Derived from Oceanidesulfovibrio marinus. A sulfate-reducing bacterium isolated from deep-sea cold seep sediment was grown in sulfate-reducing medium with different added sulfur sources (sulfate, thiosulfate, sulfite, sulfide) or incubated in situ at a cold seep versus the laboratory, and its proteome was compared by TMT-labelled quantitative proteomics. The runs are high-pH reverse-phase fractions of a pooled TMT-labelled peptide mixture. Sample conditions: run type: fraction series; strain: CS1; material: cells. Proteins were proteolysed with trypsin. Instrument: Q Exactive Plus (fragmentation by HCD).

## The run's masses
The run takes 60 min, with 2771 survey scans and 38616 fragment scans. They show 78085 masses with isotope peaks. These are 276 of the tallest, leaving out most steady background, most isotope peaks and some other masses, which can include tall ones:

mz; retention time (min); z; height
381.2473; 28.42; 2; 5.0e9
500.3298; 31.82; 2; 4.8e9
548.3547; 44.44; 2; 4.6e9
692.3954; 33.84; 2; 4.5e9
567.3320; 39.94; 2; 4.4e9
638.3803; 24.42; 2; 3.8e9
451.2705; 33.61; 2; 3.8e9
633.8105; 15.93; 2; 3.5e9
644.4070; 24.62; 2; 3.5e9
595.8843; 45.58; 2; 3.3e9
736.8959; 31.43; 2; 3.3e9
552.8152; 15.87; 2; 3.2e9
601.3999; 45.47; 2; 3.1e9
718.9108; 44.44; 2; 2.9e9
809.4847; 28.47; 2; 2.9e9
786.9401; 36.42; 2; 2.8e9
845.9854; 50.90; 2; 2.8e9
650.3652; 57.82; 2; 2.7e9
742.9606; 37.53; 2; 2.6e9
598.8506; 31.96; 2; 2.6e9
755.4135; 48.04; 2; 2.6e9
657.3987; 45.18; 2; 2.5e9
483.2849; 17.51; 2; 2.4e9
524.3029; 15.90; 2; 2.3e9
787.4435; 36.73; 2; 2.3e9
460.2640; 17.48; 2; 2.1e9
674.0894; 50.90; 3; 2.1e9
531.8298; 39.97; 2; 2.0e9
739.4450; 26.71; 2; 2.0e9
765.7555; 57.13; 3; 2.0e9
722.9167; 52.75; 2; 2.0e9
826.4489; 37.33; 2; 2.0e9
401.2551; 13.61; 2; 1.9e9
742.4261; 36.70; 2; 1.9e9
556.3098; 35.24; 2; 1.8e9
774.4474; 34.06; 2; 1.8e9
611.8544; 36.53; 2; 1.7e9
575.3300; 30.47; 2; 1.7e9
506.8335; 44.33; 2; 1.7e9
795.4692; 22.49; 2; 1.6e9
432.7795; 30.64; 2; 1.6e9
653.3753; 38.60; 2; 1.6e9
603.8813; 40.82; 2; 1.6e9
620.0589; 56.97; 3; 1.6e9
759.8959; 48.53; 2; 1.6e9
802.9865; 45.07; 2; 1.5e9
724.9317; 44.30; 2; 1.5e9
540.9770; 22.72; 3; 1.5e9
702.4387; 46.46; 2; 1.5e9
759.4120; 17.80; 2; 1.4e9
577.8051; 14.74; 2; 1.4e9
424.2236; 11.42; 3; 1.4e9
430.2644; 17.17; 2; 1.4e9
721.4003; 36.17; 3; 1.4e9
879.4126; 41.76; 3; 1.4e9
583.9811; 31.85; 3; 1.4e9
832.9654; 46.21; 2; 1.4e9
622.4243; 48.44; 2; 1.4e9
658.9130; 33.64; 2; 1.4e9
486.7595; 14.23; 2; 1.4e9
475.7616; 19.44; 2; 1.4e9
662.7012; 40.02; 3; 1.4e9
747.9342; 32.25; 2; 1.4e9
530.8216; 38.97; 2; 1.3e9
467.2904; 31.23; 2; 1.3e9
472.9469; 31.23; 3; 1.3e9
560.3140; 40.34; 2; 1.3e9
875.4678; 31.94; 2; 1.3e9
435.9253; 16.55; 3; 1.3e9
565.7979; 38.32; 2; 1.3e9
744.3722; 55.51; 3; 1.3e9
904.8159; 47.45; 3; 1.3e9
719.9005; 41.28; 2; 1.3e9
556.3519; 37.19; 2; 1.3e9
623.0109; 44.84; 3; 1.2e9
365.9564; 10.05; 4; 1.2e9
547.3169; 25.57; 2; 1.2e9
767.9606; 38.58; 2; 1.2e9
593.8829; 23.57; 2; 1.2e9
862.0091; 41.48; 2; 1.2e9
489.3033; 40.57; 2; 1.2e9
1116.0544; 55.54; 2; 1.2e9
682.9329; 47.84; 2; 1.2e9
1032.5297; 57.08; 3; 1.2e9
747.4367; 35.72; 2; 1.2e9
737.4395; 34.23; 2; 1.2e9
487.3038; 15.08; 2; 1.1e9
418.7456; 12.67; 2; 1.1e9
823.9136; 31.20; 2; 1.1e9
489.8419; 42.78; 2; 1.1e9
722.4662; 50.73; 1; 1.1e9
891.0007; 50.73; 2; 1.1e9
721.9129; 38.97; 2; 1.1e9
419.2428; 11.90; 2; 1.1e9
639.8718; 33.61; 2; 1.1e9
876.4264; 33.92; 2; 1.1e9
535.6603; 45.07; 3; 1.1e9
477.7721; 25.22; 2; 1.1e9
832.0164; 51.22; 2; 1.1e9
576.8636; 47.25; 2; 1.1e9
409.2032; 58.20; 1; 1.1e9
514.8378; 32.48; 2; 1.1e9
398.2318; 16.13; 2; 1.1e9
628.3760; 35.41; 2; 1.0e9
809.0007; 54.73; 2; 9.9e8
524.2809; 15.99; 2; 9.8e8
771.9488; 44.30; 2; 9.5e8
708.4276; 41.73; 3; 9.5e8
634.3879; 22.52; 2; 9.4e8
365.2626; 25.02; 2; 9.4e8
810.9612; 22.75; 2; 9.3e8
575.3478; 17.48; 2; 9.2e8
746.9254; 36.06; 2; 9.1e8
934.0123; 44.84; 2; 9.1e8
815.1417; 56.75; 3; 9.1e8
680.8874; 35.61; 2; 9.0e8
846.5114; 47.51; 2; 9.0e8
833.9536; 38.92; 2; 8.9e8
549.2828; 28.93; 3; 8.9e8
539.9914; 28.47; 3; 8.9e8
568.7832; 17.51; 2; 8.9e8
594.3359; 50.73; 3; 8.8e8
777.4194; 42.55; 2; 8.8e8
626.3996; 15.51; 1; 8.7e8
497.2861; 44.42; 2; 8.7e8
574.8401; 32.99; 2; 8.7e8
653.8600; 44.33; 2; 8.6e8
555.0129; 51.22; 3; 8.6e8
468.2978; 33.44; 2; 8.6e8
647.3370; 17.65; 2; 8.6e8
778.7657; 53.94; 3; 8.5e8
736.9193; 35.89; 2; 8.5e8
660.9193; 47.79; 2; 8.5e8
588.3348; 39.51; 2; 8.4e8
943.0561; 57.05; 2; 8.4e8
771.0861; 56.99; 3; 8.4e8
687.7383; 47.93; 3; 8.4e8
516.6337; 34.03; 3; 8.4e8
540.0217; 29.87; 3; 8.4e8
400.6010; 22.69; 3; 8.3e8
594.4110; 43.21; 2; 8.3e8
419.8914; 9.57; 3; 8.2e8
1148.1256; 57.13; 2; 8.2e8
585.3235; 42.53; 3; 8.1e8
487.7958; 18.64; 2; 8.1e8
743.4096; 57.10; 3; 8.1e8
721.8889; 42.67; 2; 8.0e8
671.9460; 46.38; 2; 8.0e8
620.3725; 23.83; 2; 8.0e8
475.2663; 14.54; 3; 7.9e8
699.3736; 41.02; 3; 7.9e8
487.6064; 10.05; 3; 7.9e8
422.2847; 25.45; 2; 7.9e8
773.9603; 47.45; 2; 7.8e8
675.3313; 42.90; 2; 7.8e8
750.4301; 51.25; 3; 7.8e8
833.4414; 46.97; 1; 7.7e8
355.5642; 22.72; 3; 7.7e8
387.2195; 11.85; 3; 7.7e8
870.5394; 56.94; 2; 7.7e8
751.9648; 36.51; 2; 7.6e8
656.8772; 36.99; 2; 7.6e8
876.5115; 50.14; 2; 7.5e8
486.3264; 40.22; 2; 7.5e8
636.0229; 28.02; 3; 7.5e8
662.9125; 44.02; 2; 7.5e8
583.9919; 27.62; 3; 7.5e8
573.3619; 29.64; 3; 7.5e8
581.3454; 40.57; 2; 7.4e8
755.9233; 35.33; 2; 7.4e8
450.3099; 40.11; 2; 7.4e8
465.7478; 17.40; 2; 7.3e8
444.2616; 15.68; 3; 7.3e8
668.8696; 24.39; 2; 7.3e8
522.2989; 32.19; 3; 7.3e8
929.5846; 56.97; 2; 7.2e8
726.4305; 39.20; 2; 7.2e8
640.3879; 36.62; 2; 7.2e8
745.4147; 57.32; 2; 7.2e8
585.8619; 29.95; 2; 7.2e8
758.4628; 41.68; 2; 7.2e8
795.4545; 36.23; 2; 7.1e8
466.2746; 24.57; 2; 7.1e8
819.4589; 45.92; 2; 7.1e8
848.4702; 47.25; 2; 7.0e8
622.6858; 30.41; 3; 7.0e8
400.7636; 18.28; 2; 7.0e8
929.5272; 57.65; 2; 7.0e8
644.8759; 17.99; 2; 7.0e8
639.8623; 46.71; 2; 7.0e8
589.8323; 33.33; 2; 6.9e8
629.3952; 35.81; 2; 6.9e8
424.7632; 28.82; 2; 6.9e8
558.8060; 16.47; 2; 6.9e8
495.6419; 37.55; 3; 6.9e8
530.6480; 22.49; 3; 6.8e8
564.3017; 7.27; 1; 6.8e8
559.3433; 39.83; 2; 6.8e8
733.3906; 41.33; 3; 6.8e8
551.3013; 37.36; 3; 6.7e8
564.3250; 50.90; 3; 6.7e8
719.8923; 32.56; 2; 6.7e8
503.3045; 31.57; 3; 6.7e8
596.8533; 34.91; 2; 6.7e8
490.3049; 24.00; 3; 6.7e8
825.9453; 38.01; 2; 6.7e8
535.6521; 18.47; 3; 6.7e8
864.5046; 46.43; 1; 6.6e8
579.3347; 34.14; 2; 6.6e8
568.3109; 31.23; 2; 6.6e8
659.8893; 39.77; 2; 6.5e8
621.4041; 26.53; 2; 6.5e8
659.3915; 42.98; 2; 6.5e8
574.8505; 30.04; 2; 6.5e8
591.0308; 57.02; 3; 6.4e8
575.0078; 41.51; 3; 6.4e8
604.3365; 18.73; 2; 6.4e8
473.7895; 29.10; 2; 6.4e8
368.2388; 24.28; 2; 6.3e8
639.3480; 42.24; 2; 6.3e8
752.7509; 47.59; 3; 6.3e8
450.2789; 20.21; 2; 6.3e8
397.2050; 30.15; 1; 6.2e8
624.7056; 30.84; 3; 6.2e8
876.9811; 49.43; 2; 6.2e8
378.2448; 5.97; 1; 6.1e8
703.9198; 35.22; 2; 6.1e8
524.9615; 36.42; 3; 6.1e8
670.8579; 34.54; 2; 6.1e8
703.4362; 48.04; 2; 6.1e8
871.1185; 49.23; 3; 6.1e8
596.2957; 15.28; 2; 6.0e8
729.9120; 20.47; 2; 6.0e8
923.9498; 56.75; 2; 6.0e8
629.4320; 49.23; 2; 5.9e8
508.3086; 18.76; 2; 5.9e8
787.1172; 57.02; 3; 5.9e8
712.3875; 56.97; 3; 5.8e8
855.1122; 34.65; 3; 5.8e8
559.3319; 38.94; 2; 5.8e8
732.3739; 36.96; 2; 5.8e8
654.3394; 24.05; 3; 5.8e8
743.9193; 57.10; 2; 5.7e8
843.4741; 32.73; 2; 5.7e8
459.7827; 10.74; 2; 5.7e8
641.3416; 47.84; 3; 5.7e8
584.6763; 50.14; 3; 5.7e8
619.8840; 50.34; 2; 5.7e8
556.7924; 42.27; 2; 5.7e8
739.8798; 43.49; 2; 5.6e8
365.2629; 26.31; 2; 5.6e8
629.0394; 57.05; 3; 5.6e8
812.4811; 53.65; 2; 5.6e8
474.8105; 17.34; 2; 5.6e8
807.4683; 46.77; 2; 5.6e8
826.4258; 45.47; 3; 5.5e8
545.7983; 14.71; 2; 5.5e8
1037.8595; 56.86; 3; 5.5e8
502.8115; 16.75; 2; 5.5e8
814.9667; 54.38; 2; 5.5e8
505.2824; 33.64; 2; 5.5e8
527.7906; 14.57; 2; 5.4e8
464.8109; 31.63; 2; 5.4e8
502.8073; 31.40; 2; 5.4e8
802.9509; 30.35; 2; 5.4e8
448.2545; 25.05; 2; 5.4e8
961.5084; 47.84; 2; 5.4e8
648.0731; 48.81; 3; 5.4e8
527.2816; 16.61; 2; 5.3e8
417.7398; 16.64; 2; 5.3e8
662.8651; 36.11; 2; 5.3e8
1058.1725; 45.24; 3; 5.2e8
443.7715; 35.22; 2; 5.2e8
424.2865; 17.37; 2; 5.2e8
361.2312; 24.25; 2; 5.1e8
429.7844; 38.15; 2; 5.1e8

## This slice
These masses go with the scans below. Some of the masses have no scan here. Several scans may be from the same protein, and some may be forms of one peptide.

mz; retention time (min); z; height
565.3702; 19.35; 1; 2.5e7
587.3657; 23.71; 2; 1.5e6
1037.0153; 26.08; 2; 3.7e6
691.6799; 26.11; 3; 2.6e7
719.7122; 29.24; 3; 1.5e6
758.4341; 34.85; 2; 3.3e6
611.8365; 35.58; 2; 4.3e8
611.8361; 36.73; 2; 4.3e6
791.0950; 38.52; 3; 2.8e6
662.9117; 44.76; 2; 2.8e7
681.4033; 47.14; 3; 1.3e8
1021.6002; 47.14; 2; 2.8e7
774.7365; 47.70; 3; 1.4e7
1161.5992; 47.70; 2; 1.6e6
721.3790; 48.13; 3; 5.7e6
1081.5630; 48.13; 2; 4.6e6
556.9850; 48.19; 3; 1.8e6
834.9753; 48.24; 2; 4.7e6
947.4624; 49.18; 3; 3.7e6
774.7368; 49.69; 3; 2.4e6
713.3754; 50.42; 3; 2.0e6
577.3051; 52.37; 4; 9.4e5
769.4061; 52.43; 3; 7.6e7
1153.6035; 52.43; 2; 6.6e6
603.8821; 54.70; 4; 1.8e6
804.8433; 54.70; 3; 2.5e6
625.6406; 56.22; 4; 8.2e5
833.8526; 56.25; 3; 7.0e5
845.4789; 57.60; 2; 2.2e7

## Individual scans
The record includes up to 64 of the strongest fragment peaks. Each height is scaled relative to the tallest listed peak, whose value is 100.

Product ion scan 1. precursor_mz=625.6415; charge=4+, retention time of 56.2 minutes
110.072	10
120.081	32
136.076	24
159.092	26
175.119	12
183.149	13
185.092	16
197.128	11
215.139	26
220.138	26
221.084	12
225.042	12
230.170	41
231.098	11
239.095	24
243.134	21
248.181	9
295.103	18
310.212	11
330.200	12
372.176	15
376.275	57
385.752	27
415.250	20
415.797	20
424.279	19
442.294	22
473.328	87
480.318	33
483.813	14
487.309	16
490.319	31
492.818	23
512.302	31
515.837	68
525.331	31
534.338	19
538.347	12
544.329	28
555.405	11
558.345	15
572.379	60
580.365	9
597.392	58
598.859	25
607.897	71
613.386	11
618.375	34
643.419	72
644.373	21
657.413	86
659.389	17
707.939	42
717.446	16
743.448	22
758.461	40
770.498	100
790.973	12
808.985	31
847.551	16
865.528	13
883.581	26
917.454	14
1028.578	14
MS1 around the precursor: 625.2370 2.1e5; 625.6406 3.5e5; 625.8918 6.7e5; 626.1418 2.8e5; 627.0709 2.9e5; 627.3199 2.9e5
Fragment matches: 197.128: internal LT-H2O | 215.139: internal LT | 230.170: whole tag | 231.098: internal TE | 376.275: y1 | 415.797: y3 2+ | 473.328: y2 | 480.318: y4 2+ | 487.309: b3 | 515.837: y5 2+ | 544.329: b4 | 558.345: internal AEK[+229.1629] | 572.379: y6 2+ | 607.897: y7 2+ | 643.419: y8 2+ | 657.413: b5 | 707.939: y9 2+ | 758.461: y10 2+ | 770.498: b6 | 808.985: y11 2+ | 865.528: y12 2+ | 883.581: b7
Peptide call: [+229.1629]-SVAGLLLTTEAAIAEK[+229.1629]PK[+229.1629] (0.99)
From: Chaperonin GroEL (groL, A0A6P1ZMB9)

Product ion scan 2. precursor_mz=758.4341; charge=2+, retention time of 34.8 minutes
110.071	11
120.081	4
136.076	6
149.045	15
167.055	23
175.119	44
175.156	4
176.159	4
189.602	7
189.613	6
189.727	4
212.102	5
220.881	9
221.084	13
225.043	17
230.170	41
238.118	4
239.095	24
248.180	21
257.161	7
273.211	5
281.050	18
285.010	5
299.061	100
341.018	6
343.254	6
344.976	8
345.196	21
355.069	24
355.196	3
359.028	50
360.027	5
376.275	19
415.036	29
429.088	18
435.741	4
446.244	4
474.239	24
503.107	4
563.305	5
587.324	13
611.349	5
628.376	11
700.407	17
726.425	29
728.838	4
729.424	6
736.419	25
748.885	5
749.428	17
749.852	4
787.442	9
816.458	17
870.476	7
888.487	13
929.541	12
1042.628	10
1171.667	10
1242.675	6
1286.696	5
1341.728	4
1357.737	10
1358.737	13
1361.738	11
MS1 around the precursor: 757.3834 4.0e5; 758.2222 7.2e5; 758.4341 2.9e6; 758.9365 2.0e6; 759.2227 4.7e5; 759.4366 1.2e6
Fragment matches: 175.119: y1 | 230.170: whole tag | 257.161: y2-NH3 | 345.196: b1 | 355.196: internal PTGV | 446.244: a2 | 474.239: b2 | 587.324: b3 | 611.349: y6-NH3 | 628.376: y6 | 700.407: b4 | 729.424: y7 | 749.428: p-H2O 2+ | 787.442: b5 | 816.458: y8 | 870.476: b6-H2O | 888.487: b6 | 929.541: y9 | 1042.628: y10 | 1171.667: y11 | 1242.675: b10
Peptide call: [+229.1629]-DQ[+0.9840]LLSTPTGVVR (0.99)
From: Pyridine nucleotide-disulfide oxidoreductase (E8L03_03750, A0ABX6NCM5)

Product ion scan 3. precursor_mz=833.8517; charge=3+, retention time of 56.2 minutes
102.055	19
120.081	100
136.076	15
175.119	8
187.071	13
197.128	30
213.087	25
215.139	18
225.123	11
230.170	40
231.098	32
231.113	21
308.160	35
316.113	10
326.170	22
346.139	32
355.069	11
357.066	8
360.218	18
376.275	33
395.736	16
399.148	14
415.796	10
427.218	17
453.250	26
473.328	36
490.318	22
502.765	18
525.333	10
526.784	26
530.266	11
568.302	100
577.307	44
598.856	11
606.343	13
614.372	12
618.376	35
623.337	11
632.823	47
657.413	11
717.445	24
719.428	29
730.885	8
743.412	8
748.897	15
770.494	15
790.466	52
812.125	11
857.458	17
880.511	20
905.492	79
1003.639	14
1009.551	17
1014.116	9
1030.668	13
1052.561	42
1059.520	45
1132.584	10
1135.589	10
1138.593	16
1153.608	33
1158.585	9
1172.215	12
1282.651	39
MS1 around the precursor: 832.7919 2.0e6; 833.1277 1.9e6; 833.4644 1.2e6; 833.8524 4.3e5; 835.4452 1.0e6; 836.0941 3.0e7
The same neutral mass as scan 1, in a different charge state and at about the same time. The peaks in common include scan 1's b5, b6, y1, y2 and y3 2+.
Fragment matches: 102.055: immonium E | 230.170: whole tag | 376.275: y1 | 415.796: y3 2+ | 473.328: y2 | 657.413: b5 | 770.494: b6 | 1014.116: b16 2+ | 1030.668: y5
Peptide call: [+229.1629]-SVAGLLLTTEAAIAEK[+229.1629]PK[+229.1629] (0.80); or something unlisted (0.20)
From: Chaperonin GroEL (groL, A0A6P1ZMB9), if the peptide is right

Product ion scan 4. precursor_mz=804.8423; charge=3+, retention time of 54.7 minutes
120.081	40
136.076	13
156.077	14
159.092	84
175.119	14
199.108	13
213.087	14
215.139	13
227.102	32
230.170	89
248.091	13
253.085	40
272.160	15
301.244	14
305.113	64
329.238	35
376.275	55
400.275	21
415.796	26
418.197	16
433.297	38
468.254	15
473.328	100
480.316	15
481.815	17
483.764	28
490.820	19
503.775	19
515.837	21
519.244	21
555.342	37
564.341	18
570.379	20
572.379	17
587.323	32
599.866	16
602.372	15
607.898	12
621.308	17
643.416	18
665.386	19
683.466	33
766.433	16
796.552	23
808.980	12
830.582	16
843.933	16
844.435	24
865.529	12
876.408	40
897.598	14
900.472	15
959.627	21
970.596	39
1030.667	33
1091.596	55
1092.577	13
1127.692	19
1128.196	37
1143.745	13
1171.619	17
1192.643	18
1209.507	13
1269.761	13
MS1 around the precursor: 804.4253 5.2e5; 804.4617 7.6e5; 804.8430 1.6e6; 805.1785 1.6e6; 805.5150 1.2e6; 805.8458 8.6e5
Against scan 1, this peptide measures about 87.03 Da lighter. Shared peaks include that scan's y3 2+, y4 2+, y5 2+, y6 2+, y7 2+, y8 2+, y11 2+ and y12 2+. Shifted by that mass: that scan's b3 to 400.275 (b2 here), b5 to 570.379 (b4 here), b6 to 683.466 (b5 here), b7 to 796.552 (b6 here).
Fragment matches: 230.170: whole tag | 301.244: a1 | 329.238: b1 | 376.275: y1 | 400.275: b2 | 415.796: y3 2+ | 473.328: y2 | 480.316: y4 2+ | 515.837: y5 2+ | 570.379: b4 | 572.379: y6 2+ | 607.898: y7 2+ | 643.416: y8 2+ | 683.466: b5 | 796.552: b6 | 808.980: y11 2+ | 830.582: y3 | 865.529: y12 2+ | 897.598: b7 | 959.627: y4 | 970.596: b15 2+ | 1030.667: y5 | 1127.692: b9 | 1143.745: y6 | 1269.761: b11
Peptide call: [+229.1629]-VAGLLLTTEAAIAEK[+229.1629]PK[+229.1629] (0.99)
From: Chaperonin GroEL (groL, A0A6P1ZMB9)

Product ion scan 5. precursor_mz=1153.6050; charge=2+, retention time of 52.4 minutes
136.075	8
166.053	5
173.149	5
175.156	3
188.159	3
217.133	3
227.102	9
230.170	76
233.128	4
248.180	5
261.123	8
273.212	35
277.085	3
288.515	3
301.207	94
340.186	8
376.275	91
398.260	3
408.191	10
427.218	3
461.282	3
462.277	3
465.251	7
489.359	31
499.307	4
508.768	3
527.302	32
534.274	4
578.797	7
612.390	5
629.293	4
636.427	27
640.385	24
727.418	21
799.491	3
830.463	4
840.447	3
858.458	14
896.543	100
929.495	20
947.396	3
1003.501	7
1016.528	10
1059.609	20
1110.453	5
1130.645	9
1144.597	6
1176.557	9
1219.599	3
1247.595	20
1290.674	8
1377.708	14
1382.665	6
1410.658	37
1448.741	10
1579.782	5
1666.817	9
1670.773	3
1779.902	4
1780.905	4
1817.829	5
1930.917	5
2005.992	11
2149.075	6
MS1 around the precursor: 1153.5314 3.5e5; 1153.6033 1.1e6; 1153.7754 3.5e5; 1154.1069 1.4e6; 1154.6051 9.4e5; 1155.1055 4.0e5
Fragment matches: 136.075: immonium Y | 227.102: internal PE | 230.170: whole tag | 233.128: internal YP-CO | 261.123: internal YP | 273.212: a1 | 301.207: b1 | 340.186: internal PEL | 376.275: y1 | 398.260: b2 | 408.191: internal PYF | 427.218: internal PELS | 489.359: y2 | 499.307: a3 | 527.302: b3 | 612.390: a4 | 629.293: internal PELSMA | 636.427: y3 | 640.385: b4 | 727.418: b5 | 799.491: y4 | 830.463: a6 | 840.447: b6-H2O | 858.458: b6 | 896.543: y5 | 929.495: b7 | 1003.501: y15 2+ | 1016.528: b8 | 1059.609: y6 | 1130.645: y7 | 1144.597: p-H2O 2+ | 1176.557: b9 | 1219.599: a10 | 1247.595: b10 | 1290.674: y8 | 1377.708: y9 | 1382.665: a11 | 1410.658: b11 | 1448.741: y10 | 1579.782: y11 | 1666.817: y12 | 1670.773: b13 | 1779.902: y13 | 1780.905: y13 M+1 | 1817.829: b14 | 1930.917: b15 | 2005.992: y15
Peptide call: [+229.1629]-APELSMASC[+57.0215]AYPYFIK[+229.1629] (0.99)
From: Pyridine nucleotide-disulfide oxidoreductase (E8L03_03750, A0ABX6NCM5)

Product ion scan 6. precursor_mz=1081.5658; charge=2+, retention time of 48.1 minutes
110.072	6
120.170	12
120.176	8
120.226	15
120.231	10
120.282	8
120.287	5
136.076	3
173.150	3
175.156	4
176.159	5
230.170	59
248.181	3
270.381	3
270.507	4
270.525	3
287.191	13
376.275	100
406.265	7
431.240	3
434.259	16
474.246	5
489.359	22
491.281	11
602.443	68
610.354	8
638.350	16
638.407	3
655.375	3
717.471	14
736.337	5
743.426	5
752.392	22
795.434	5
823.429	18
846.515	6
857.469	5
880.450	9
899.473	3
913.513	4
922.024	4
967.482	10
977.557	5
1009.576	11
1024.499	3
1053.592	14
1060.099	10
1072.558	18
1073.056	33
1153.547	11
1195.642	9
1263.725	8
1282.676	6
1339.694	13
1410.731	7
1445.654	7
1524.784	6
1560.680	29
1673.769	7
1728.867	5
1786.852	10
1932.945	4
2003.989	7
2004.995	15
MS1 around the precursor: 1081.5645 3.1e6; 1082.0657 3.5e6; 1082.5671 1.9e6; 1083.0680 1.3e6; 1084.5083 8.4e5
Fragment matches: 136.076: immonium Y | 230.170: whole tag | 287.191: b1 | 376.275: y1 | 406.265: a2 | 434.259: b2 | 489.359: y2 | 491.281: b3 | 602.443: y3 | 610.354: a4 | 638.350: b4 | 717.471: y4 | 752.392: b5 | 795.434: a6 | 823.429: b6 | 846.515: y5 | 880.450: b7 | 967.482: b8 | 1009.576: y6 | 1024.499: b9 | 1072.558: p-H2O 2+ | 1073.056: p-NH3 2+ | 1153.547: b10 | 1195.642: y8 | 1282.676: y9 | 1339.694: y10 | 1410.731: y11 | 1445.654: b12 | 1524.784: y12 | 1560.680: b13 | 1673.769: b14 | 1728.867: y14 | 1786.852: b15
Peptide call: [+229.1629]-GFGFNAGSGEYEDLIK[+229.1629] (0.99)
From: Chaperonin GroEL (groL, A0A6P1ZMB9)

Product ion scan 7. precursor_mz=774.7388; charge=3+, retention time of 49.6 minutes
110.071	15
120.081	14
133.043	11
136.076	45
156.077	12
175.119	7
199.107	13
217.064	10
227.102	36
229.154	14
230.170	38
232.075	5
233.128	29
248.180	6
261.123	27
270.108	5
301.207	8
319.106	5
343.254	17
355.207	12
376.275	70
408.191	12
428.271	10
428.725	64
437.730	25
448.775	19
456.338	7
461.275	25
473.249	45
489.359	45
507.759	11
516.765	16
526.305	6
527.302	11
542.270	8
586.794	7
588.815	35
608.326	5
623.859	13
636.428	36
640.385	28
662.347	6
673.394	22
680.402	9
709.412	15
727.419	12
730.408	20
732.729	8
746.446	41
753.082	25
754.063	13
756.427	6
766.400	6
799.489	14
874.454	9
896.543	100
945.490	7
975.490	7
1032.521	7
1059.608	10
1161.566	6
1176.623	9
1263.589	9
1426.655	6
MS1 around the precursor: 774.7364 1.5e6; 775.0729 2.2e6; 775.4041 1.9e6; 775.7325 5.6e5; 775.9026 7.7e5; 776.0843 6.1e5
Against scan 5, this peptide measures about 16.00 Da heavier. Recurring here: scan 5's b4, b5, y1, y2, y3, y4, y5 and y6. Moved by the same mass: scan 5's b6 to 874.454, b7 to 945.490, b8 to 1032.521, b10 to 1263.589, b11 to 1426.655.
Fragment matches: 120.081: immonium F | 133.043: immonium C(cam) | 136.076: immonium Y | 230.170: whole tag | 301.207: b1 | 319.106: internal ASC[+57.0215] | 376.275: y1 | 408.191: internal PYF | 448.775: y5 2+ | 489.359: y2 | 527.302: b3 | 636.428: y3 | 640.385: b4 | 709.412: b5-H2O | 727.419: b5 | 799.489: y4 | 874.454: b6 | 896.543: y5 | 945.490: b7 | 1032.521: b8 | 1059.608: y6 | 1263.589: b10 | 1426.655: b11
Peptide call: [+229.1629]-APELSM[+15.9949]ASC[+57.0215]AYPYFIK[+229.1629] (0.99)
From: Pyridine nucleotide-disulfide oxidoreductase (E8L03_03750, A0ABX6NCM5)

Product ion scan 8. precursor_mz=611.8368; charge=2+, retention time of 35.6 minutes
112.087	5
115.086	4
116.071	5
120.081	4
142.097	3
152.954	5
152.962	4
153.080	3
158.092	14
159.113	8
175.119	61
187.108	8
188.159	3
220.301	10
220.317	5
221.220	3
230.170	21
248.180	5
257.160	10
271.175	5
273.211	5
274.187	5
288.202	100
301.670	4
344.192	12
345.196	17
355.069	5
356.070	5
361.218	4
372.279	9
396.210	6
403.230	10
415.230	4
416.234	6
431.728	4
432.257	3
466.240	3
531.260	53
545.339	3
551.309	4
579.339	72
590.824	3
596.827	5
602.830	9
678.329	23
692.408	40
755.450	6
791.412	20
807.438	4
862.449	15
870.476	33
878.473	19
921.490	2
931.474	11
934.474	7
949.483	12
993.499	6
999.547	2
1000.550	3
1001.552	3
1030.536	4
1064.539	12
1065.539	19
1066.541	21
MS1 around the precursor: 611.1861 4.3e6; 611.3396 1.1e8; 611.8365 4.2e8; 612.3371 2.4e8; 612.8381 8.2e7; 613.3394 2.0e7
Fragment matches: 112.087: immonium R-NH3 | 120.081: immonium F | 158.092: y1-NH3 | 159.113: internal SV-CO | 175.119: y1 | 187.108: internal SV | 230.170: whole tag | 257.160: y2-NH3 | 274.187: y2 | 344.192: y3-NH3 | 345.196: b1 | 361.218: y3 | 415.230: y4-NH3 | 416.234: b2 | 432.257: y4 | 531.260: b3 | 545.339: y5 | 602.830: p-H2O 2+ | 678.329: b4 | 692.408: y6 | 791.412: b5 | 807.438: y7 | 862.449: b6 | 878.473: y8 | 921.490: a7 | 931.474: b7-H2O | 949.483: b7 | 1030.536: b8-H2O
Peptide call: [+229.1629]-DADFLASVR (0.99)
From: Pyridine nucleotide-disulfide oxidoreductase (E8L03_03750, A0ABX6NCM5)

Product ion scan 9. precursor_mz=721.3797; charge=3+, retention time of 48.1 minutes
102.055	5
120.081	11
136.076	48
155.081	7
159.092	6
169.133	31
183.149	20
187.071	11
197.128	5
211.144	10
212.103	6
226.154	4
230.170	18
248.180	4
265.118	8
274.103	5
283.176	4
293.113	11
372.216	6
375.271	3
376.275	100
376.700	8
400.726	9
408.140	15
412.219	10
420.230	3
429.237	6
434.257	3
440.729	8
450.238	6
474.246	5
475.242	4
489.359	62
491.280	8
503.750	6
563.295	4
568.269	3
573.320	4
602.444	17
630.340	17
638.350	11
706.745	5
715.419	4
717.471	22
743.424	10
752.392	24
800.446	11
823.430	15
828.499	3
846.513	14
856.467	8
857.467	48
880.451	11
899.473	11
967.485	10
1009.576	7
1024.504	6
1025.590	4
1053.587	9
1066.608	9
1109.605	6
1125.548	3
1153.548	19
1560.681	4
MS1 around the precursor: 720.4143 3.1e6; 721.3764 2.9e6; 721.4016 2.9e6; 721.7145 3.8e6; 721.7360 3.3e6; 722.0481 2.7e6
Same neutral mass as scan 6, at another charge and at about the same time. Shared peaks include that scan's b10, b13, y1, y2, y3, y4, y5 and y6.
Fragment matches: 102.055: immonium E | 120.081: immonium F | 136.076: immonium Y | 187.071: internal GE | 230.170: whole tag | 265.118: internal EY-CO | 274.103: internal SGE | 293.113: internal EY | 376.275: y1 | 408.140: internal YED | 434.257: b2 | 489.359: y2 | 491.280: b3 | 602.444: y3 | 638.350: b4 | 717.471: y4 | 752.392: b5 | 823.430: b6 | 828.499: y5-H2O | 846.513: y5 | 880.451: b7 | 967.485: b8 | 1009.576: y6 | 1024.504: b9 | 1125.548: a10 | 1153.548: b10 | 1560.681: b13
Peptide call: [+229.1629]-GFGFNAGSGEYEDLIK[+229.1629] (0.99)
From: Chaperonin GroEL (groL, A0A6P1ZMB9)

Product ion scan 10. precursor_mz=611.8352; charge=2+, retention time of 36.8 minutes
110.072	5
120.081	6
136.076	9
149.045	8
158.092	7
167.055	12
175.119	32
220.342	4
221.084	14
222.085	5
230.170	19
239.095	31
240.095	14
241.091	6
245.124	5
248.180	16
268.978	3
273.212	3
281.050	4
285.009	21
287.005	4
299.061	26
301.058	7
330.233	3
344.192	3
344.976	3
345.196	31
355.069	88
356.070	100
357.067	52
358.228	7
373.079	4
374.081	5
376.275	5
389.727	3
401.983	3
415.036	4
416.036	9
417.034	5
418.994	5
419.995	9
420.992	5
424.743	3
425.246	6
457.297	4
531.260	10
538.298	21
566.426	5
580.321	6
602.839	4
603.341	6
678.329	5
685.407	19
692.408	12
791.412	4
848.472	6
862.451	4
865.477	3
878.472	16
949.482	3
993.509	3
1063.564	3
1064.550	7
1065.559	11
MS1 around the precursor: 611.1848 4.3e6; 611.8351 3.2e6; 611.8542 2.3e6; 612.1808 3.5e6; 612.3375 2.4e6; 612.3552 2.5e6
The same precursor as scan 8. The peaks in common include that scan's b3, b4, b5, b6, b7, y1, y6 and y8.
Fragment matches: 120.081: immonium F | 158.092: y1-NH3 | 175.119: y1 | 230.170: whole tag | 344.192: y3-NH3 | 345.196: b1 | 531.260: b3 | 678.329: b4 | 692.408: y6 | 791.412: b5 | 862.451: b6 | 878.472: y8 | 949.482: b7
Peptide call: [+229.1629]-DADFLASVR (0.99)
From: Pyridine nucleotide-disulfide oxidoreductase (E8L03_03750, A0ABX6NCM5)
Likely interfering peptide: [+229.1629]-QVLDYLSR (2+, m/z 611.85): 457.297: b2 | 538.298: y4 | 685.407: b4 | 848.472: b5 | 865.477: y7

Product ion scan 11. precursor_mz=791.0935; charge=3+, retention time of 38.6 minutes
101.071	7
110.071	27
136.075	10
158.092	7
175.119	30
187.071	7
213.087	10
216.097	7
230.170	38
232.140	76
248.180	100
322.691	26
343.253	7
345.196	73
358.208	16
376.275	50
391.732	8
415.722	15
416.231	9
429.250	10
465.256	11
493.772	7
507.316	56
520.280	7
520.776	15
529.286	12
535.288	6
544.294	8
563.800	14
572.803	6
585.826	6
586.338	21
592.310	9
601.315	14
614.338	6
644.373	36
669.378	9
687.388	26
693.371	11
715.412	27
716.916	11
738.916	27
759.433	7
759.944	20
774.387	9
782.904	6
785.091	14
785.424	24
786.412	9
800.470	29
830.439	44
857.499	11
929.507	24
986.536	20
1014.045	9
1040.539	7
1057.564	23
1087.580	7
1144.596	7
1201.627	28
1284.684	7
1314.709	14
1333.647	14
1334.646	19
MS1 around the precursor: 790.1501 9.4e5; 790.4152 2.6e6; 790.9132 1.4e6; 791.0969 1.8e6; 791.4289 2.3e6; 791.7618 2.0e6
Fragment matches: 101.071: immonium Q | 110.071: immonium H | 187.071: internal GE | 216.097: internal TGG | 230.170: whole tag | 322.691: y3 2+ | 345.196: b1 | 358.208: y4 2+ | 376.275: y1 | 415.722: y5 2+ | 416.231: b2 | 465.256: y6 2+ | 507.316: y2 | 520.280: y7-H2O 2+ | 520.776: y7-NH3 2+ | 529.286: y7 2+ | 585.826: y8 2+ | 586.338: b4 | 614.338: y9 2+ | 644.373: y3 | 669.378: b5-H2O | 687.388: b5 | 693.371: y11 2+ | 715.412: y4 | 785.091: p-H2O 3+ | 785.424: p-NH3 3+ | 786.412: y13 2+ | 800.470: b6 | 830.439: y5 | 857.499: b7 | 929.507: y6 | 986.536: b8 | 1014.045: y18 2+ | 1040.539: y7-NH3 | 1057.564: y7 | 1087.580: b9 | 1144.596: b10 | 1201.627: b11 | 1284.684: y10 | 1314.709: b12
Peptide call: [+229.1629]-N[+0.9840]AGLTIGETGGIQVDAHMK[+229.1629] (0.99)
From: Pyridine nucleotide-disulfide oxidoreductase (E8L03_03750, A0ABX6NCM5)

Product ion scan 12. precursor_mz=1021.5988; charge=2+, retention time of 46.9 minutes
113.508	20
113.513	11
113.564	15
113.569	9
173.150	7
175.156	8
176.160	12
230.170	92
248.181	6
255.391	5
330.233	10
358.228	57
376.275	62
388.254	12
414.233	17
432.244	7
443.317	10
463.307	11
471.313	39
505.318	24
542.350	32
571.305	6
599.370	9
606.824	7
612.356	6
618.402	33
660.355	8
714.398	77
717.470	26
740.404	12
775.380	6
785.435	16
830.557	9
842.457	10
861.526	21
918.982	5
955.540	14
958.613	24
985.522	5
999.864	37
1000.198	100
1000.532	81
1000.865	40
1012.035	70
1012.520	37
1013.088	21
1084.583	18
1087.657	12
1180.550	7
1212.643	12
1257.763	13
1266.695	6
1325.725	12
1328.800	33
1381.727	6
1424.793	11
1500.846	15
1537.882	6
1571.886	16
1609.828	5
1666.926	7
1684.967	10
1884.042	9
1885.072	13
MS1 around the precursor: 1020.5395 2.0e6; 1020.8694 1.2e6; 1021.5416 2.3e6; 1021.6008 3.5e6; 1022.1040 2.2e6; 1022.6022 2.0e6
Fragment matches: 230.170: whole tag | 330.233: a1 | 358.228: b1 | 376.275: y1 | 443.317: a2 | 471.313: b2 | 505.318: y2 | 542.350: b3 | 599.370: b4 | 618.402: y3 | 714.398: b5 | 717.470: y4 | 785.435: b6 | 830.557: y5 | 842.457: b7 | 955.540: b8 | 958.613: y7 | 1013.088: p-NH3 2+ | 1084.583: b9 | 1087.657: y8 | 1212.643: b11 | 1257.763: y10 | 1325.725: b12 | 1328.800: y11 | 1424.793: b13 | 1500.846: y13 | 1537.882: b14 | 1571.886: y14 | 1666.926: b15 | 1684.967: y15
Peptide call: [+229.1629]-QIAGN[+0.9840]AGLEGAIVLEK[+229.1629] (0.99)
From: Chaperonin GroEL (groL, A0A6P1ZMB9)

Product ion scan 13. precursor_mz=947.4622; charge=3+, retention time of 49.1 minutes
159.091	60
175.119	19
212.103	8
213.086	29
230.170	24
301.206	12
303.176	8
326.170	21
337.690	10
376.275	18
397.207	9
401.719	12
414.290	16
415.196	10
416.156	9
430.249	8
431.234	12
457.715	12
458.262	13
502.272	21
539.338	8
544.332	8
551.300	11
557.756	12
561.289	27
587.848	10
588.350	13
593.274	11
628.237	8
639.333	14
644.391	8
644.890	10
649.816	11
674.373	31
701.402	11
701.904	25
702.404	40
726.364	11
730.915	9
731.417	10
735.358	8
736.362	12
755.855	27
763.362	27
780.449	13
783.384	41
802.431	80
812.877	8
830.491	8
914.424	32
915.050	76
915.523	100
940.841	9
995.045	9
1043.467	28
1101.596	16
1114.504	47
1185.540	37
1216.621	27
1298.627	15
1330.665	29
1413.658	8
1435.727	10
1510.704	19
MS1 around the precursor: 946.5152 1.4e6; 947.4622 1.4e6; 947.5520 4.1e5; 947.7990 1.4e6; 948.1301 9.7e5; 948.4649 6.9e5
Fragment matches: 159.091: immonium W | 175.119: y1 | 212.103: internal NP | 213.086: internal PD | 230.170: whole tag | 303.176: y2 | 326.170: internal PDL | 397.207: internal PDLA | 415.196: internal LWD | 416.156: internal WDN | 430.249: b2 | 431.234: y3 | 457.715: y8 2+ | 502.272: y4 | 557.756: y10 2+ | 561.289: b3 | 593.274: y11 2+ | 639.333: y5 | 649.816: y12 2+ | 674.373: b4 | 726.364: y6 | 755.855: y14 2+ | 783.384: y7 | 802.431: b5 | 812.877: y15 2+ | 914.424: y8 | 915.523: b6 | 1043.467: y9 | 1101.596: b7 | 1114.504: y10 | 1185.540: y11 | 1216.621: b8 | 1298.627: y12 | 1330.665: b9 | 1413.658: y13 | 1510.704: y14
Peptide call: [+229.1629]-EAMLQLWDNPDLAAEMGSHAQQR (0.98)
From: Glycosyl transferase family 1 (DQK91_05455, A0A6P1ZLA4)

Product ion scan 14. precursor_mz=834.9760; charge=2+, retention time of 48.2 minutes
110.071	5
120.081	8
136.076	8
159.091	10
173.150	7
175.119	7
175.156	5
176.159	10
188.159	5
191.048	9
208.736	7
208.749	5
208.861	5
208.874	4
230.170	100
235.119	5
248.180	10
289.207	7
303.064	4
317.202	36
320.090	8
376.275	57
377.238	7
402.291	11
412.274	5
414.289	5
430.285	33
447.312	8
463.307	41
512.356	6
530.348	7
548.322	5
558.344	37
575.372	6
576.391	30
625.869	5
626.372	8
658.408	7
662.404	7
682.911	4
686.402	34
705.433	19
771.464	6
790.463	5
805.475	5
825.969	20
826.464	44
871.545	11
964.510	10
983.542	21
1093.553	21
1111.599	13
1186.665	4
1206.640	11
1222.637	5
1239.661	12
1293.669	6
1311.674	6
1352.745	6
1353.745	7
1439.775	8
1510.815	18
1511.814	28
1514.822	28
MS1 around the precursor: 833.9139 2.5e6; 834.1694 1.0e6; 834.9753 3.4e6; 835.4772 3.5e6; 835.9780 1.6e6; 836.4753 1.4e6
Fragment matches: 120.081: immonium F | 230.170: whole tag | 289.207: a1 | 317.202: b1 | 376.275: y1 | 402.291: a2 | 412.274: b2-H2O | 430.285: b2 | 463.307: y2 | 530.348: a3 | 558.344: b3 | 576.391: y3 | 658.408: a4 | 686.402: b4 | 705.433: y4 | 825.969: p-H2O 2+ | 826.464: p-NH3 2+ | 964.510: b6 | 983.542: y6 | 1093.553: b7 | 1111.599: y7 | 1206.640: b8 | 1222.637: y8-NH3 | 1239.661: y8 | 1293.669: b9 | 1352.745: y9 | 1353.745: y9 M+1
Peptide call: [+229.1629]-SLQQFMELSK[+229.1629] (0.99)
From: Glycosyl transferase family 1 (DQK91_05455, A0A6P1ZLA4)

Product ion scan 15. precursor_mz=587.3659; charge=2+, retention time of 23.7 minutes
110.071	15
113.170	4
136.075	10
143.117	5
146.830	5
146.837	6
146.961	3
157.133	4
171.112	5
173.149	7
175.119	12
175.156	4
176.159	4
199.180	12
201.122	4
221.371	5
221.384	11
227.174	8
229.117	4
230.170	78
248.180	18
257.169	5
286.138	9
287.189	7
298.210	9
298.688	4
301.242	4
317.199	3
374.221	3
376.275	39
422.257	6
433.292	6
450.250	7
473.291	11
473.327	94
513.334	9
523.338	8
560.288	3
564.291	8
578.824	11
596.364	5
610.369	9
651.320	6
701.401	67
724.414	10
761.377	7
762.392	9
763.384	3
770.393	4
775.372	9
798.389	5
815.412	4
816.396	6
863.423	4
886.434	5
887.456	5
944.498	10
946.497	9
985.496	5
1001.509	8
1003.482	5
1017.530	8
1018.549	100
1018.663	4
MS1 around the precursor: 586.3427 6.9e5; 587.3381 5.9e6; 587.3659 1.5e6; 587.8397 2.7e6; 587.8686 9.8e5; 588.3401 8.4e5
Fragment matches: 230.170: whole tag | 317.199: b1 | 374.221: b2 | 376.275: y1 | 473.291: b3 | 473.327: y2 | 701.401: b5
Peptide call: [+229.1629]-SGVIDPK[+229.1629] (0.45); or something unlisted (0.55)
From: Chaperonin GroEL (groL, A0A6P1ZMB9), if the peptide is right

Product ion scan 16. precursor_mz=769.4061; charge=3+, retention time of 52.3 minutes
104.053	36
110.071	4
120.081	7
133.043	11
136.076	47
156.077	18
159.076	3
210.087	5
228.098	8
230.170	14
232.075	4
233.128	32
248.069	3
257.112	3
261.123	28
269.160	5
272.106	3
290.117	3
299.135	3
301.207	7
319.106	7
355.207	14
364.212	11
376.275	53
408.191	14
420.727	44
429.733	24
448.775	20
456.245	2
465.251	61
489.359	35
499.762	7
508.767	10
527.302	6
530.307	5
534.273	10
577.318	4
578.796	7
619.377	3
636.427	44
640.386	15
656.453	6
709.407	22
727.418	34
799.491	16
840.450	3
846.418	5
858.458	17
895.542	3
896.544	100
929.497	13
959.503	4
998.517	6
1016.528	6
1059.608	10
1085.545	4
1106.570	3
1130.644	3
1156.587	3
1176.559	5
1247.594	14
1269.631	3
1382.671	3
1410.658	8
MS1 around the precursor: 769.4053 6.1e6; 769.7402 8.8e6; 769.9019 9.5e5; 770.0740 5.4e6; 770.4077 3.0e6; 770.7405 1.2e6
The same neutral mass as scan 5, at another charge and at about the same time. The peaks in common include scan 5's b11, y1, y2, y3, y4, y5, y6 and y7.
Fragment matches: 104.053: immonium M | 120.081: immonium F | 133.043: immonium C(cam) | 136.076: immonium Y | 159.076: internal AS | 230.170: whole tag | 232.075: internal C[+57.0215]A | 233.128: internal YP-CO | 248.069: internal SC[+57.0215] | 261.123: internal YP | 272.106: internal SMA-H2O | 290.117: internal SMA | 301.207: b1 | 319.106: internal ASC[+57.0215] | 376.275: y1 | 408.191: internal PYF | 448.775: y5 2+ | 489.359: y2 | 527.302: b3 | 530.307: y6 2+ | 636.427: y3 | 640.386: b4 | 709.407: b5-H2O | 727.418: b5 | 799.491: y4 | 840.450: b6-H2O | 858.458: b6 | 896.544: y5 | 929.497: b7 | 998.517: b8-H2O | 1016.528: b8 | 1059.608: y6 | 1130.644: y7 | 1176.559: b9 | 1247.594: b10 | 1382.671: a11 | 1410.658: b11
Peptide call: [+229.1629]-APELSMASC[+57.0215]AYPYFIK[+229.1629] (0.99)
From: Pyridine nucleotide-disulfide oxidoreductase (E8L03_03750, A0ABX6NCM5)

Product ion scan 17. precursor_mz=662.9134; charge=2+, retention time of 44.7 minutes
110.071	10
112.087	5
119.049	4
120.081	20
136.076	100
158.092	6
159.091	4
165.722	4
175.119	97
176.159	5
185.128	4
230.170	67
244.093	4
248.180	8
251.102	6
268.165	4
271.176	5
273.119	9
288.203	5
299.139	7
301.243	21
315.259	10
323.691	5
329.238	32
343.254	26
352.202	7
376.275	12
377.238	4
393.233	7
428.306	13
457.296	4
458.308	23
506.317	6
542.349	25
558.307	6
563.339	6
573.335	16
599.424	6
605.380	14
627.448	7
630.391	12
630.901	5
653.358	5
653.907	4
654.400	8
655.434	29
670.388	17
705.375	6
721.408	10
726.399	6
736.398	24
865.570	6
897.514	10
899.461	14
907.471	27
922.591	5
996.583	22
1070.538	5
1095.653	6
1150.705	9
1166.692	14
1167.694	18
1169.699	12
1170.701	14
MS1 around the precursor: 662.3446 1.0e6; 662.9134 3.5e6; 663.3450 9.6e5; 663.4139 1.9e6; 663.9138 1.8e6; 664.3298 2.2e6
Fragment matches: 112.087: immonium R-NH3 | 158.092: y1-NH3 | 175.119: y1 | 230.170: whole tag | 268.165: internal PIG | 273.119: y2-NH3 | 301.243: a1 | 329.238: b1 | 428.306: b2 | 542.349: b3 | 573.335: y5 | 653.358: y6-NH3 | 653.907: p-H2O 2+ | 654.400: p-NH3 2+ | 655.434: b4 | 670.388: y6 | 865.570: b6 | 897.514: y8 | 922.591: b7 | 996.583: y9 | 1150.705: b9
Peptide call: [+229.1629]-VVNIPIGIDR (0.99)
From: Glycosyl transferase family 1 (DQK91_05455, A0A6P1ZLA4)

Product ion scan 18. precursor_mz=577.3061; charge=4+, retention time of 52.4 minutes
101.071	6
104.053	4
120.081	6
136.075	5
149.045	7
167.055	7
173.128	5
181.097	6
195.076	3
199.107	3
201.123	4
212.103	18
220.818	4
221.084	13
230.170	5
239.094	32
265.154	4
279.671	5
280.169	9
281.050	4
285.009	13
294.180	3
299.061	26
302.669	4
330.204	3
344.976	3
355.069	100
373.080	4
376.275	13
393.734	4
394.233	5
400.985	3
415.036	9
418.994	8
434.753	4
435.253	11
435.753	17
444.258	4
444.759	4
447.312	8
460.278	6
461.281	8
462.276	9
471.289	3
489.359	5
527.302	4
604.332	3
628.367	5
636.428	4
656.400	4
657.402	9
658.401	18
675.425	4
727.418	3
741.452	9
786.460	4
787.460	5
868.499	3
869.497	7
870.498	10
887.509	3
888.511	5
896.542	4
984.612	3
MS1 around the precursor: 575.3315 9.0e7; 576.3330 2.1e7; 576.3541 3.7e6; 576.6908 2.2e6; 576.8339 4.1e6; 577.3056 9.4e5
The same neutral mass as scan 5, at another charge and at about the same time. Recurring here: scan 5's b3, b5, y1, y2, y3 and y5.
Fragment matches: 104.053: immonium M | 120.081: immonium F | 136.075: immonium Y | 230.170: whole tag | 376.275: y1 | 489.359: y2 | 527.302: b3 | 636.428: y3 | 727.418: b5 | 896.542: y5
Peptide call: [+229.1629]-APELSMASC[+57.0215]AYPYFIK[+229.1629] (0.90)
From: Pyridine nucleotide-disulfide oxidoreductase (E8L03_03750, A0ABX6NCM5)

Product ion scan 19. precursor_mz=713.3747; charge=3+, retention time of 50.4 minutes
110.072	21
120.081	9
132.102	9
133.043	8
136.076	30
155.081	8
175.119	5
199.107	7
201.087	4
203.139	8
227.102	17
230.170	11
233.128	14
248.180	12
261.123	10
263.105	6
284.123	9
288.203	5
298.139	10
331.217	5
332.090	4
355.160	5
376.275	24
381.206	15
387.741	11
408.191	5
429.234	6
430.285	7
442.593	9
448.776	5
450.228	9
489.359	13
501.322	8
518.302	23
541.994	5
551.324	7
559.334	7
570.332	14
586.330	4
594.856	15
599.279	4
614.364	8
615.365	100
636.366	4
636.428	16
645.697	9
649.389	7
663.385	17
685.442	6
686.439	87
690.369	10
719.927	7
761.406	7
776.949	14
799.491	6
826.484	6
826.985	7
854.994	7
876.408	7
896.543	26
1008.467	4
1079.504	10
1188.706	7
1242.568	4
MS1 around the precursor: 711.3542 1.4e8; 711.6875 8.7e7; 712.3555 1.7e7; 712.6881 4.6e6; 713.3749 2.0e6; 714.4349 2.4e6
Compared with scan 18, the neutral mass is about 168.09 Da lighter. The peaks in common include that scan's y1, y2, y3 and y5. Shifted by that mass: scan 18's b5 to 559.334 (b3 here).
Fragment matches: 120.081: immonium F | 133.043: immonium C(cam) | 136.076: immonium Y | 230.170: whole tag | 331.217: a1 | 376.275: y1 | 408.191: internal PYF | 448.776: y5 2+ | 489.359: y2 | 559.334: b3 | 636.428: y3 | 690.369: b4 | 761.406: b5 | 799.491: y4 | 896.543: y5 | 1008.467: b7 | 1079.504: b8 | 1242.568: b9
Peptide call: [+229.1629]-ELSMASC[+57.0215]AYPYFIK[+229.1629] (0.99)
From: Pyridine nucleotide-disulfide oxidoreductase (E8L03_03750, A0ABX6NCM5)

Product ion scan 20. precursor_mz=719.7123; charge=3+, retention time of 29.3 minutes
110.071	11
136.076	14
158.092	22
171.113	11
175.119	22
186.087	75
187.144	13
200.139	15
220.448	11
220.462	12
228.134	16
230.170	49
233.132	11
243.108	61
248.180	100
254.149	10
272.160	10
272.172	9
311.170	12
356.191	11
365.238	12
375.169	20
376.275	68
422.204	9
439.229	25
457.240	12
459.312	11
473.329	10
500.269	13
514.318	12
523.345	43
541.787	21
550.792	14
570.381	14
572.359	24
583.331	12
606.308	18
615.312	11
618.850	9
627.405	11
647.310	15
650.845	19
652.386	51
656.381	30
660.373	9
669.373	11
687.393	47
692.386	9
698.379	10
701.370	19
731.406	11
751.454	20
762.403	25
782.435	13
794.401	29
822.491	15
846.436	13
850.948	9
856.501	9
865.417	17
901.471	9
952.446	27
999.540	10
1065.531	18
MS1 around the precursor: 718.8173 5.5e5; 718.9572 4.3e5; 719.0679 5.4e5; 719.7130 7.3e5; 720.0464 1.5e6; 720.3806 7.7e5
Fragment matches: 110.071: immonium H | 158.092: a2 | 186.087: b2 | 228.134: internal GGI | 230.170: whole tag | 243.108: b3 | 254.149: internal GLT-H2O | 272.160: internal GLT | 356.191: b4 | 376.275: y1 | 439.229: b5-H2O | 457.240: b5 | 459.312: y2-CH4SO | 618.850: y10-CH4SO 2+ | 650.845: y10 2+ | 660.373: y3 | 669.373: y11-CH4SO 2+ | 698.379: p-CH4SO 3+ | 701.370: y11 2+ | 731.406: y4 | 762.403: y13-CH4SO 2+ | 782.435: y5-CH4SO | 794.401: y13 2+ | 846.436: y5 | 850.948: y14 2+ | 901.471: y15 2+
Peptide call: NAGLTIGETGGIQVDAHM[+15.9949]K[+229.1629] (0.99)
From: Pyridine nucleotide-disulfide oxidoreductase (E8L03_03750, A0ABX6NCM5)

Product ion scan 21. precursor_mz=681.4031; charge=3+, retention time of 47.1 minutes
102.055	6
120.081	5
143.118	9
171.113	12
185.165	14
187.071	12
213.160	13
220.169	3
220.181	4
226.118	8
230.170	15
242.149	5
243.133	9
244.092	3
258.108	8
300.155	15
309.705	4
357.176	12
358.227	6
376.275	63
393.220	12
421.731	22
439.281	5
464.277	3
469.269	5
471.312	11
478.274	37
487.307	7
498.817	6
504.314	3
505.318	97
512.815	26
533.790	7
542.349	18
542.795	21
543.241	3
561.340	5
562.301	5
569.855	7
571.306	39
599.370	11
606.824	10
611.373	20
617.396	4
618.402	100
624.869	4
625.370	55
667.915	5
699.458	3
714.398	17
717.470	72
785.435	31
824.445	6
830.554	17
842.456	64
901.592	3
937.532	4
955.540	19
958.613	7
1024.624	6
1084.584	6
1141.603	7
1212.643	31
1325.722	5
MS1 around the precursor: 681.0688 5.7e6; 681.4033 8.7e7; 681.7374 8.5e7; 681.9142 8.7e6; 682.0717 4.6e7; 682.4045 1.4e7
Same neutral mass as scan 12, at another charge and at about the same time. The peaks in common include scan 12's b11, b12, y1, y2, y3, y4, y5 and y7.
Fragment matches: 102.055: immonium E | 143.118: internal GL-CO | 171.113: internal GL | 185.165: internal IV-CO | 187.071: internal N[+0.9840]A | 213.160: internal IV | 230.170: whole tag | 242.149: internal IAG | 243.133: internal LE | 244.092: internal AGN[+0.9840] | 258.108: internal EGA | 300.155: internal GLE | 309.705: y3 2+ | 357.176: internal IAGN[+0.9840] | 358.227: b1 | 376.275: y1 | 471.312: b2 | 487.307: y2-H2O | 505.318: y2 | 542.349: b3 | 599.370: b4 | 618.402: y3 | 699.458: y4-H2O | 714.398: b5 | 717.470: y4 | 785.435: b6 | 824.445: b7-H2O | 830.554: y5 | 842.456: b7 | 901.592: y6 | 937.532: b8-H2O | 955.540: b8 | 958.613: y7 | 1084.584: b9 | 1141.603: b10 | 1212.643: b11 | 1325.722: b12
Peptide call: [+229.1629]-QIAGN[+0.9840]AGLEGAIVLEK[+229.1629] (0.99)
From: Chaperonin GroEL (groL, A0A6P1ZMB9)

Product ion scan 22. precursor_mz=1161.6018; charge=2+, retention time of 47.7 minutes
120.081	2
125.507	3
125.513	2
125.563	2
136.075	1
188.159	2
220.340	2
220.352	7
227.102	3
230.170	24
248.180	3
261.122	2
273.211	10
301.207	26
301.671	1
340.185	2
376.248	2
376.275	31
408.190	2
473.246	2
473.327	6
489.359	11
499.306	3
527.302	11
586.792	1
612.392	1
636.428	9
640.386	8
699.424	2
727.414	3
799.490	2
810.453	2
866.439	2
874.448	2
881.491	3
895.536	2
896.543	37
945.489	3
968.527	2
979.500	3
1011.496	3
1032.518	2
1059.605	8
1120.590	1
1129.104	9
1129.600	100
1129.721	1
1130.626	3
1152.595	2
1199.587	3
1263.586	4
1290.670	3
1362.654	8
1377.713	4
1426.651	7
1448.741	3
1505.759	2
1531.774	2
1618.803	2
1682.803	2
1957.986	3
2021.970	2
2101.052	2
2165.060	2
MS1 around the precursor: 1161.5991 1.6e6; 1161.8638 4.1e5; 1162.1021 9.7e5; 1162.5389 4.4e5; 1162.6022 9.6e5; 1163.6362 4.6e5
The same neutral mass as scan 7, at another charge, but 2 min earlier. The peaks in common include scan 7's b10, b11, y1, y2, y3, y4, y5 and y6.
Fragment matches: 120.081: immonium F | 136.075: immonium Y | 227.102: internal PE | 230.170: whole tag | 261.122: internal YP | 273.211: a1 | 301.207: b1 | 340.185: internal PEL | 376.275: y1 | 408.190: internal PYF | 489.359: y2 | 499.306: a3 | 527.302: b3 | 612.392: a4 | 636.428: y3 | 640.386: b4 | 699.424: a5 | 727.414: b5 | 799.490: y4 | 810.453: b6-CH4SO | 874.448: b6 | 881.491: b7-CH4SO | 896.543: y5 | 945.489: b7 | 968.527: b8-CH4SO | 979.500: y15-CH4SO 2+ | 1011.496: y15 2+ | 1032.518: b8 | 1059.605: y6 | 1129.600: p-CH4SO 2+ | 1152.595: p-H2O 2+ | 1199.587: b10-CH4SO | 1263.586: b10 | 1290.670: y8 | 1362.654: b11-CH4SO | 1377.713: y9 | 1426.651: b11 | 1448.741: y10 | 1531.774: y11-CH4SO | 1618.803: y12-CH4SO | 1682.803: y12 | 1957.986: y15-CH4SO | 2021.970: y15
Peptide call: [+229.1629]-APELSM[+15.9949]ASC[+57.0215]AYPYFIK[+229.1629] (0.99)
From: Pyridine nucleotide-disulfide oxidoreductase (E8L03_03750, A0ABX6NCM5)

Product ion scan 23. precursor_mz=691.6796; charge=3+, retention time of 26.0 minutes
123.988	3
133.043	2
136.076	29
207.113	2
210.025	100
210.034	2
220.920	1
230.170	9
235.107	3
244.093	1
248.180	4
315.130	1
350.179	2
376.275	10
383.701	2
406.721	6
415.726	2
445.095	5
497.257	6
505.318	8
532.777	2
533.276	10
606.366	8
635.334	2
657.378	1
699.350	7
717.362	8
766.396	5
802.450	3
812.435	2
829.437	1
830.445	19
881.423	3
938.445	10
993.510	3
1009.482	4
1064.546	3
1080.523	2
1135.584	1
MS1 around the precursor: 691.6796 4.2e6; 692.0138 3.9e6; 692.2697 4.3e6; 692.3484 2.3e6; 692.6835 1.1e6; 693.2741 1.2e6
Fragment matches: 133.043: immonium C(cam) | 136.076: immonium Y | 207.113: internal YA-CO | 230.170: whole tag | 235.107: internal YA | 244.093: internal AGD | 315.130: internal AAGD | 376.275: y1 | 383.701: y4 2+ | 505.318: y2 | 533.276: b3 | 606.366: y3 | 699.350: b5-H2O | 717.362: b5 | 766.396: y4 | 802.450: a6 | 812.435: b6-H2O | 830.445: b6 | 881.423: y5 | 938.445: y6 | 993.510: b7 | 1009.482: y7 | 1064.546: b8 | 1080.523: y8 | 1135.584: b9
Peptide call: [+229.1629]-TSDPSIYAAGDC[+57.0215]TEK[+229.1629] (0.99)
From: Pyridine nucleotide-disulfide oxidoreductase (E8L03_03750, A0ABX6NCM5)

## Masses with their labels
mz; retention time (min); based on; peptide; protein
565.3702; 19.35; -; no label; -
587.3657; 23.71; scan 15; [+229.1629]-SGVIDPK[+229.1629] (only a guess); groL, if the peptide is right
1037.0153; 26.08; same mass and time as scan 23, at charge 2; [+229.1629]-TSDPSIYAAGDC[+57.0215]TEK[+229.1629]; Pyridine nucleotide-disulfide oxidoreductase (A0ABX6NCM5)
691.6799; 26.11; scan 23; [+229.1629]-TSDPSIYAAGDC[+57.0215]TEK[+229.1629]; Pyridine nucleotide-disulfide oxidoreductase (A0ABX6NCM5)
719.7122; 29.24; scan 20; NAGLTIGETGGIQVDAHM[+15.9949]K[+229.1629]; Pyridine nucleotide-disulfide oxidoreductase (A0ABX6NCM5)
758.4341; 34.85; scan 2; [+229.1629]-DQ[+0.9840]LLSTPTGVVR; Pyridine nucleotide-disulfide oxidoreductase (A0ABX6NCM5)
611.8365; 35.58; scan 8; [+229.1629]-DADFLASVR; Pyridine nucleotide-disulfide oxidoreductase (A0ABX6NCM5)
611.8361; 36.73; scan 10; [+229.1629]-DADFLASVR; Pyridine nucleotide-disulfide oxidoreductase (A0ABX6NCM5)
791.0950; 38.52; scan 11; [+229.1629]-N[+0.9840]AGLTIGETGGIQVDAHMK[+229.1629]; Pyridine nucleotide-disulfide oxidoreductase (A0ABX6NCM5)
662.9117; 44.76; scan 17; [+229.1629]-VVNIPIGIDR; Glycosyl transferase family 1 (A0A6P1ZLA4)
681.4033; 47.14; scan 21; [+229.1629]-QIAGN[+0.9840]AGLEGAIVLEK[+229.1629]; groL
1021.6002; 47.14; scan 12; [+229.1629]-QIAGN[+0.9840]AGLEGAIVLEK[+229.1629]; groL
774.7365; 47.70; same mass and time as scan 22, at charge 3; [+229.1629]-APELSM[+15.9949]ASC[+57.0215]AYPYFIK[+229.1629]; Pyridine nucleotide-disulfide oxidoreductase (A0ABX6NCM5)
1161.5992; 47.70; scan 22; [+229.1629]-APELSM[+15.9949]ASC[+57.0215]AYPYFIK[+229.1629]; Pyridine nucleotide-disulfide oxidoreductase (A0ABX6NCM5)
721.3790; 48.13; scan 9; [+229.1629]-GFGFNAGSGEYEDLIK[+229.1629]; groL
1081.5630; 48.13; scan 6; [+229.1629]-GFGFNAGSGEYEDLIK[+229.1629]; groL
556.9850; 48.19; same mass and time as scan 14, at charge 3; [+229.1629]-SLQQFMELSK[+229.1629]; Glycosyl transferase family 1 (A0A6P1ZLA4)
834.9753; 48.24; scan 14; [+229.1629]-SLQQFMELSK[+229.1629]; Glycosyl transferase family 1 (A0A6P1ZLA4)
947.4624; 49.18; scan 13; [+229.1629]-EAMLQLWDNPDLAAEMGSHAQQR; Glycosyl transferase family 1 (A0A6P1ZLA4)
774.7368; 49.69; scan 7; [+229.1629]-APELSM[+15.9949]ASC[+57.0215]AYPYFIK[+229.1629]; Pyridine nucleotide-disulfide oxidoreductase (A0ABX6NCM5)
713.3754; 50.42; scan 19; [+229.1629]-ELSMASC[+57.0215]AYPYFIK[+229.1629]; Pyridine nucleotide-disulfide oxidoreductase (A0ABX6NCM5)
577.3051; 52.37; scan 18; [+229.1629]-APELSMASC[+57.0215]AYPYFIK[+229.1629]; Pyridine nucleotide-disulfide oxidoreductase (A0ABX6NCM5)
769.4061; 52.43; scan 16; [+229.1629]-APELSMASC[+57.0215]AYPYFIK[+229.1629]; Pyridine nucleotide-disulfide oxidoreductase (A0ABX6NCM5)
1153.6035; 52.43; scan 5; [+229.1629]-APELSMASC[+57.0215]AYPYFIK[+229.1629]; Pyridine nucleotide-disulfide oxidoreductase (A0ABX6NCM5)
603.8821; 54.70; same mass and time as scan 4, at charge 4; [+229.1629]-VAGLLLTTEAAIAEK[+229.1629]PK[+229.1629]; groL
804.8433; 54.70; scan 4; [+229.1629]-VAGLLLTTEAAIAEK[+229.1629]PK[+229.1629]; groL
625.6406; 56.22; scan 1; [+229.1629]-SVAGLLLTTEAAIAEK[+229.1629]PK[+229.1629]; groL
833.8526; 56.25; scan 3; [+229.1629]-SVAGLLLTTEAAIAEK[+229.1629]PK[+229.1629] (uncertain); groL, if the peptide is right
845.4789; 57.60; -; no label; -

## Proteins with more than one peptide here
- Scans 1, 4, 6, 9, 12 and 21: 4 peptides of Chaperonin GroEL (groL, A0A6P1ZMB9). These scans cover residues 452-467, 475-490 and 509-526 of its 548 residues. Scans 3 and 15 may belong here too.
- Scans 2, 5, 7, 8, 10, 11, 16, 18, 19, 20, 22 and 23: 6 peptides of Pyridine nucleotide-disulfide oxidoreductase (E8L03_03750, A0ABX6NCM5). These scans cover residues 37-52, 59-70, 146-154 and 264-297 of its 564 residues.
- Scans 13, 14 and 17: 3 peptides of Glycosyl transferase family 1 (DQK91_05455, A0A6P1ZLA4). These scans cover residues 74-83, 163-172 and 323-345 of its 368 residues.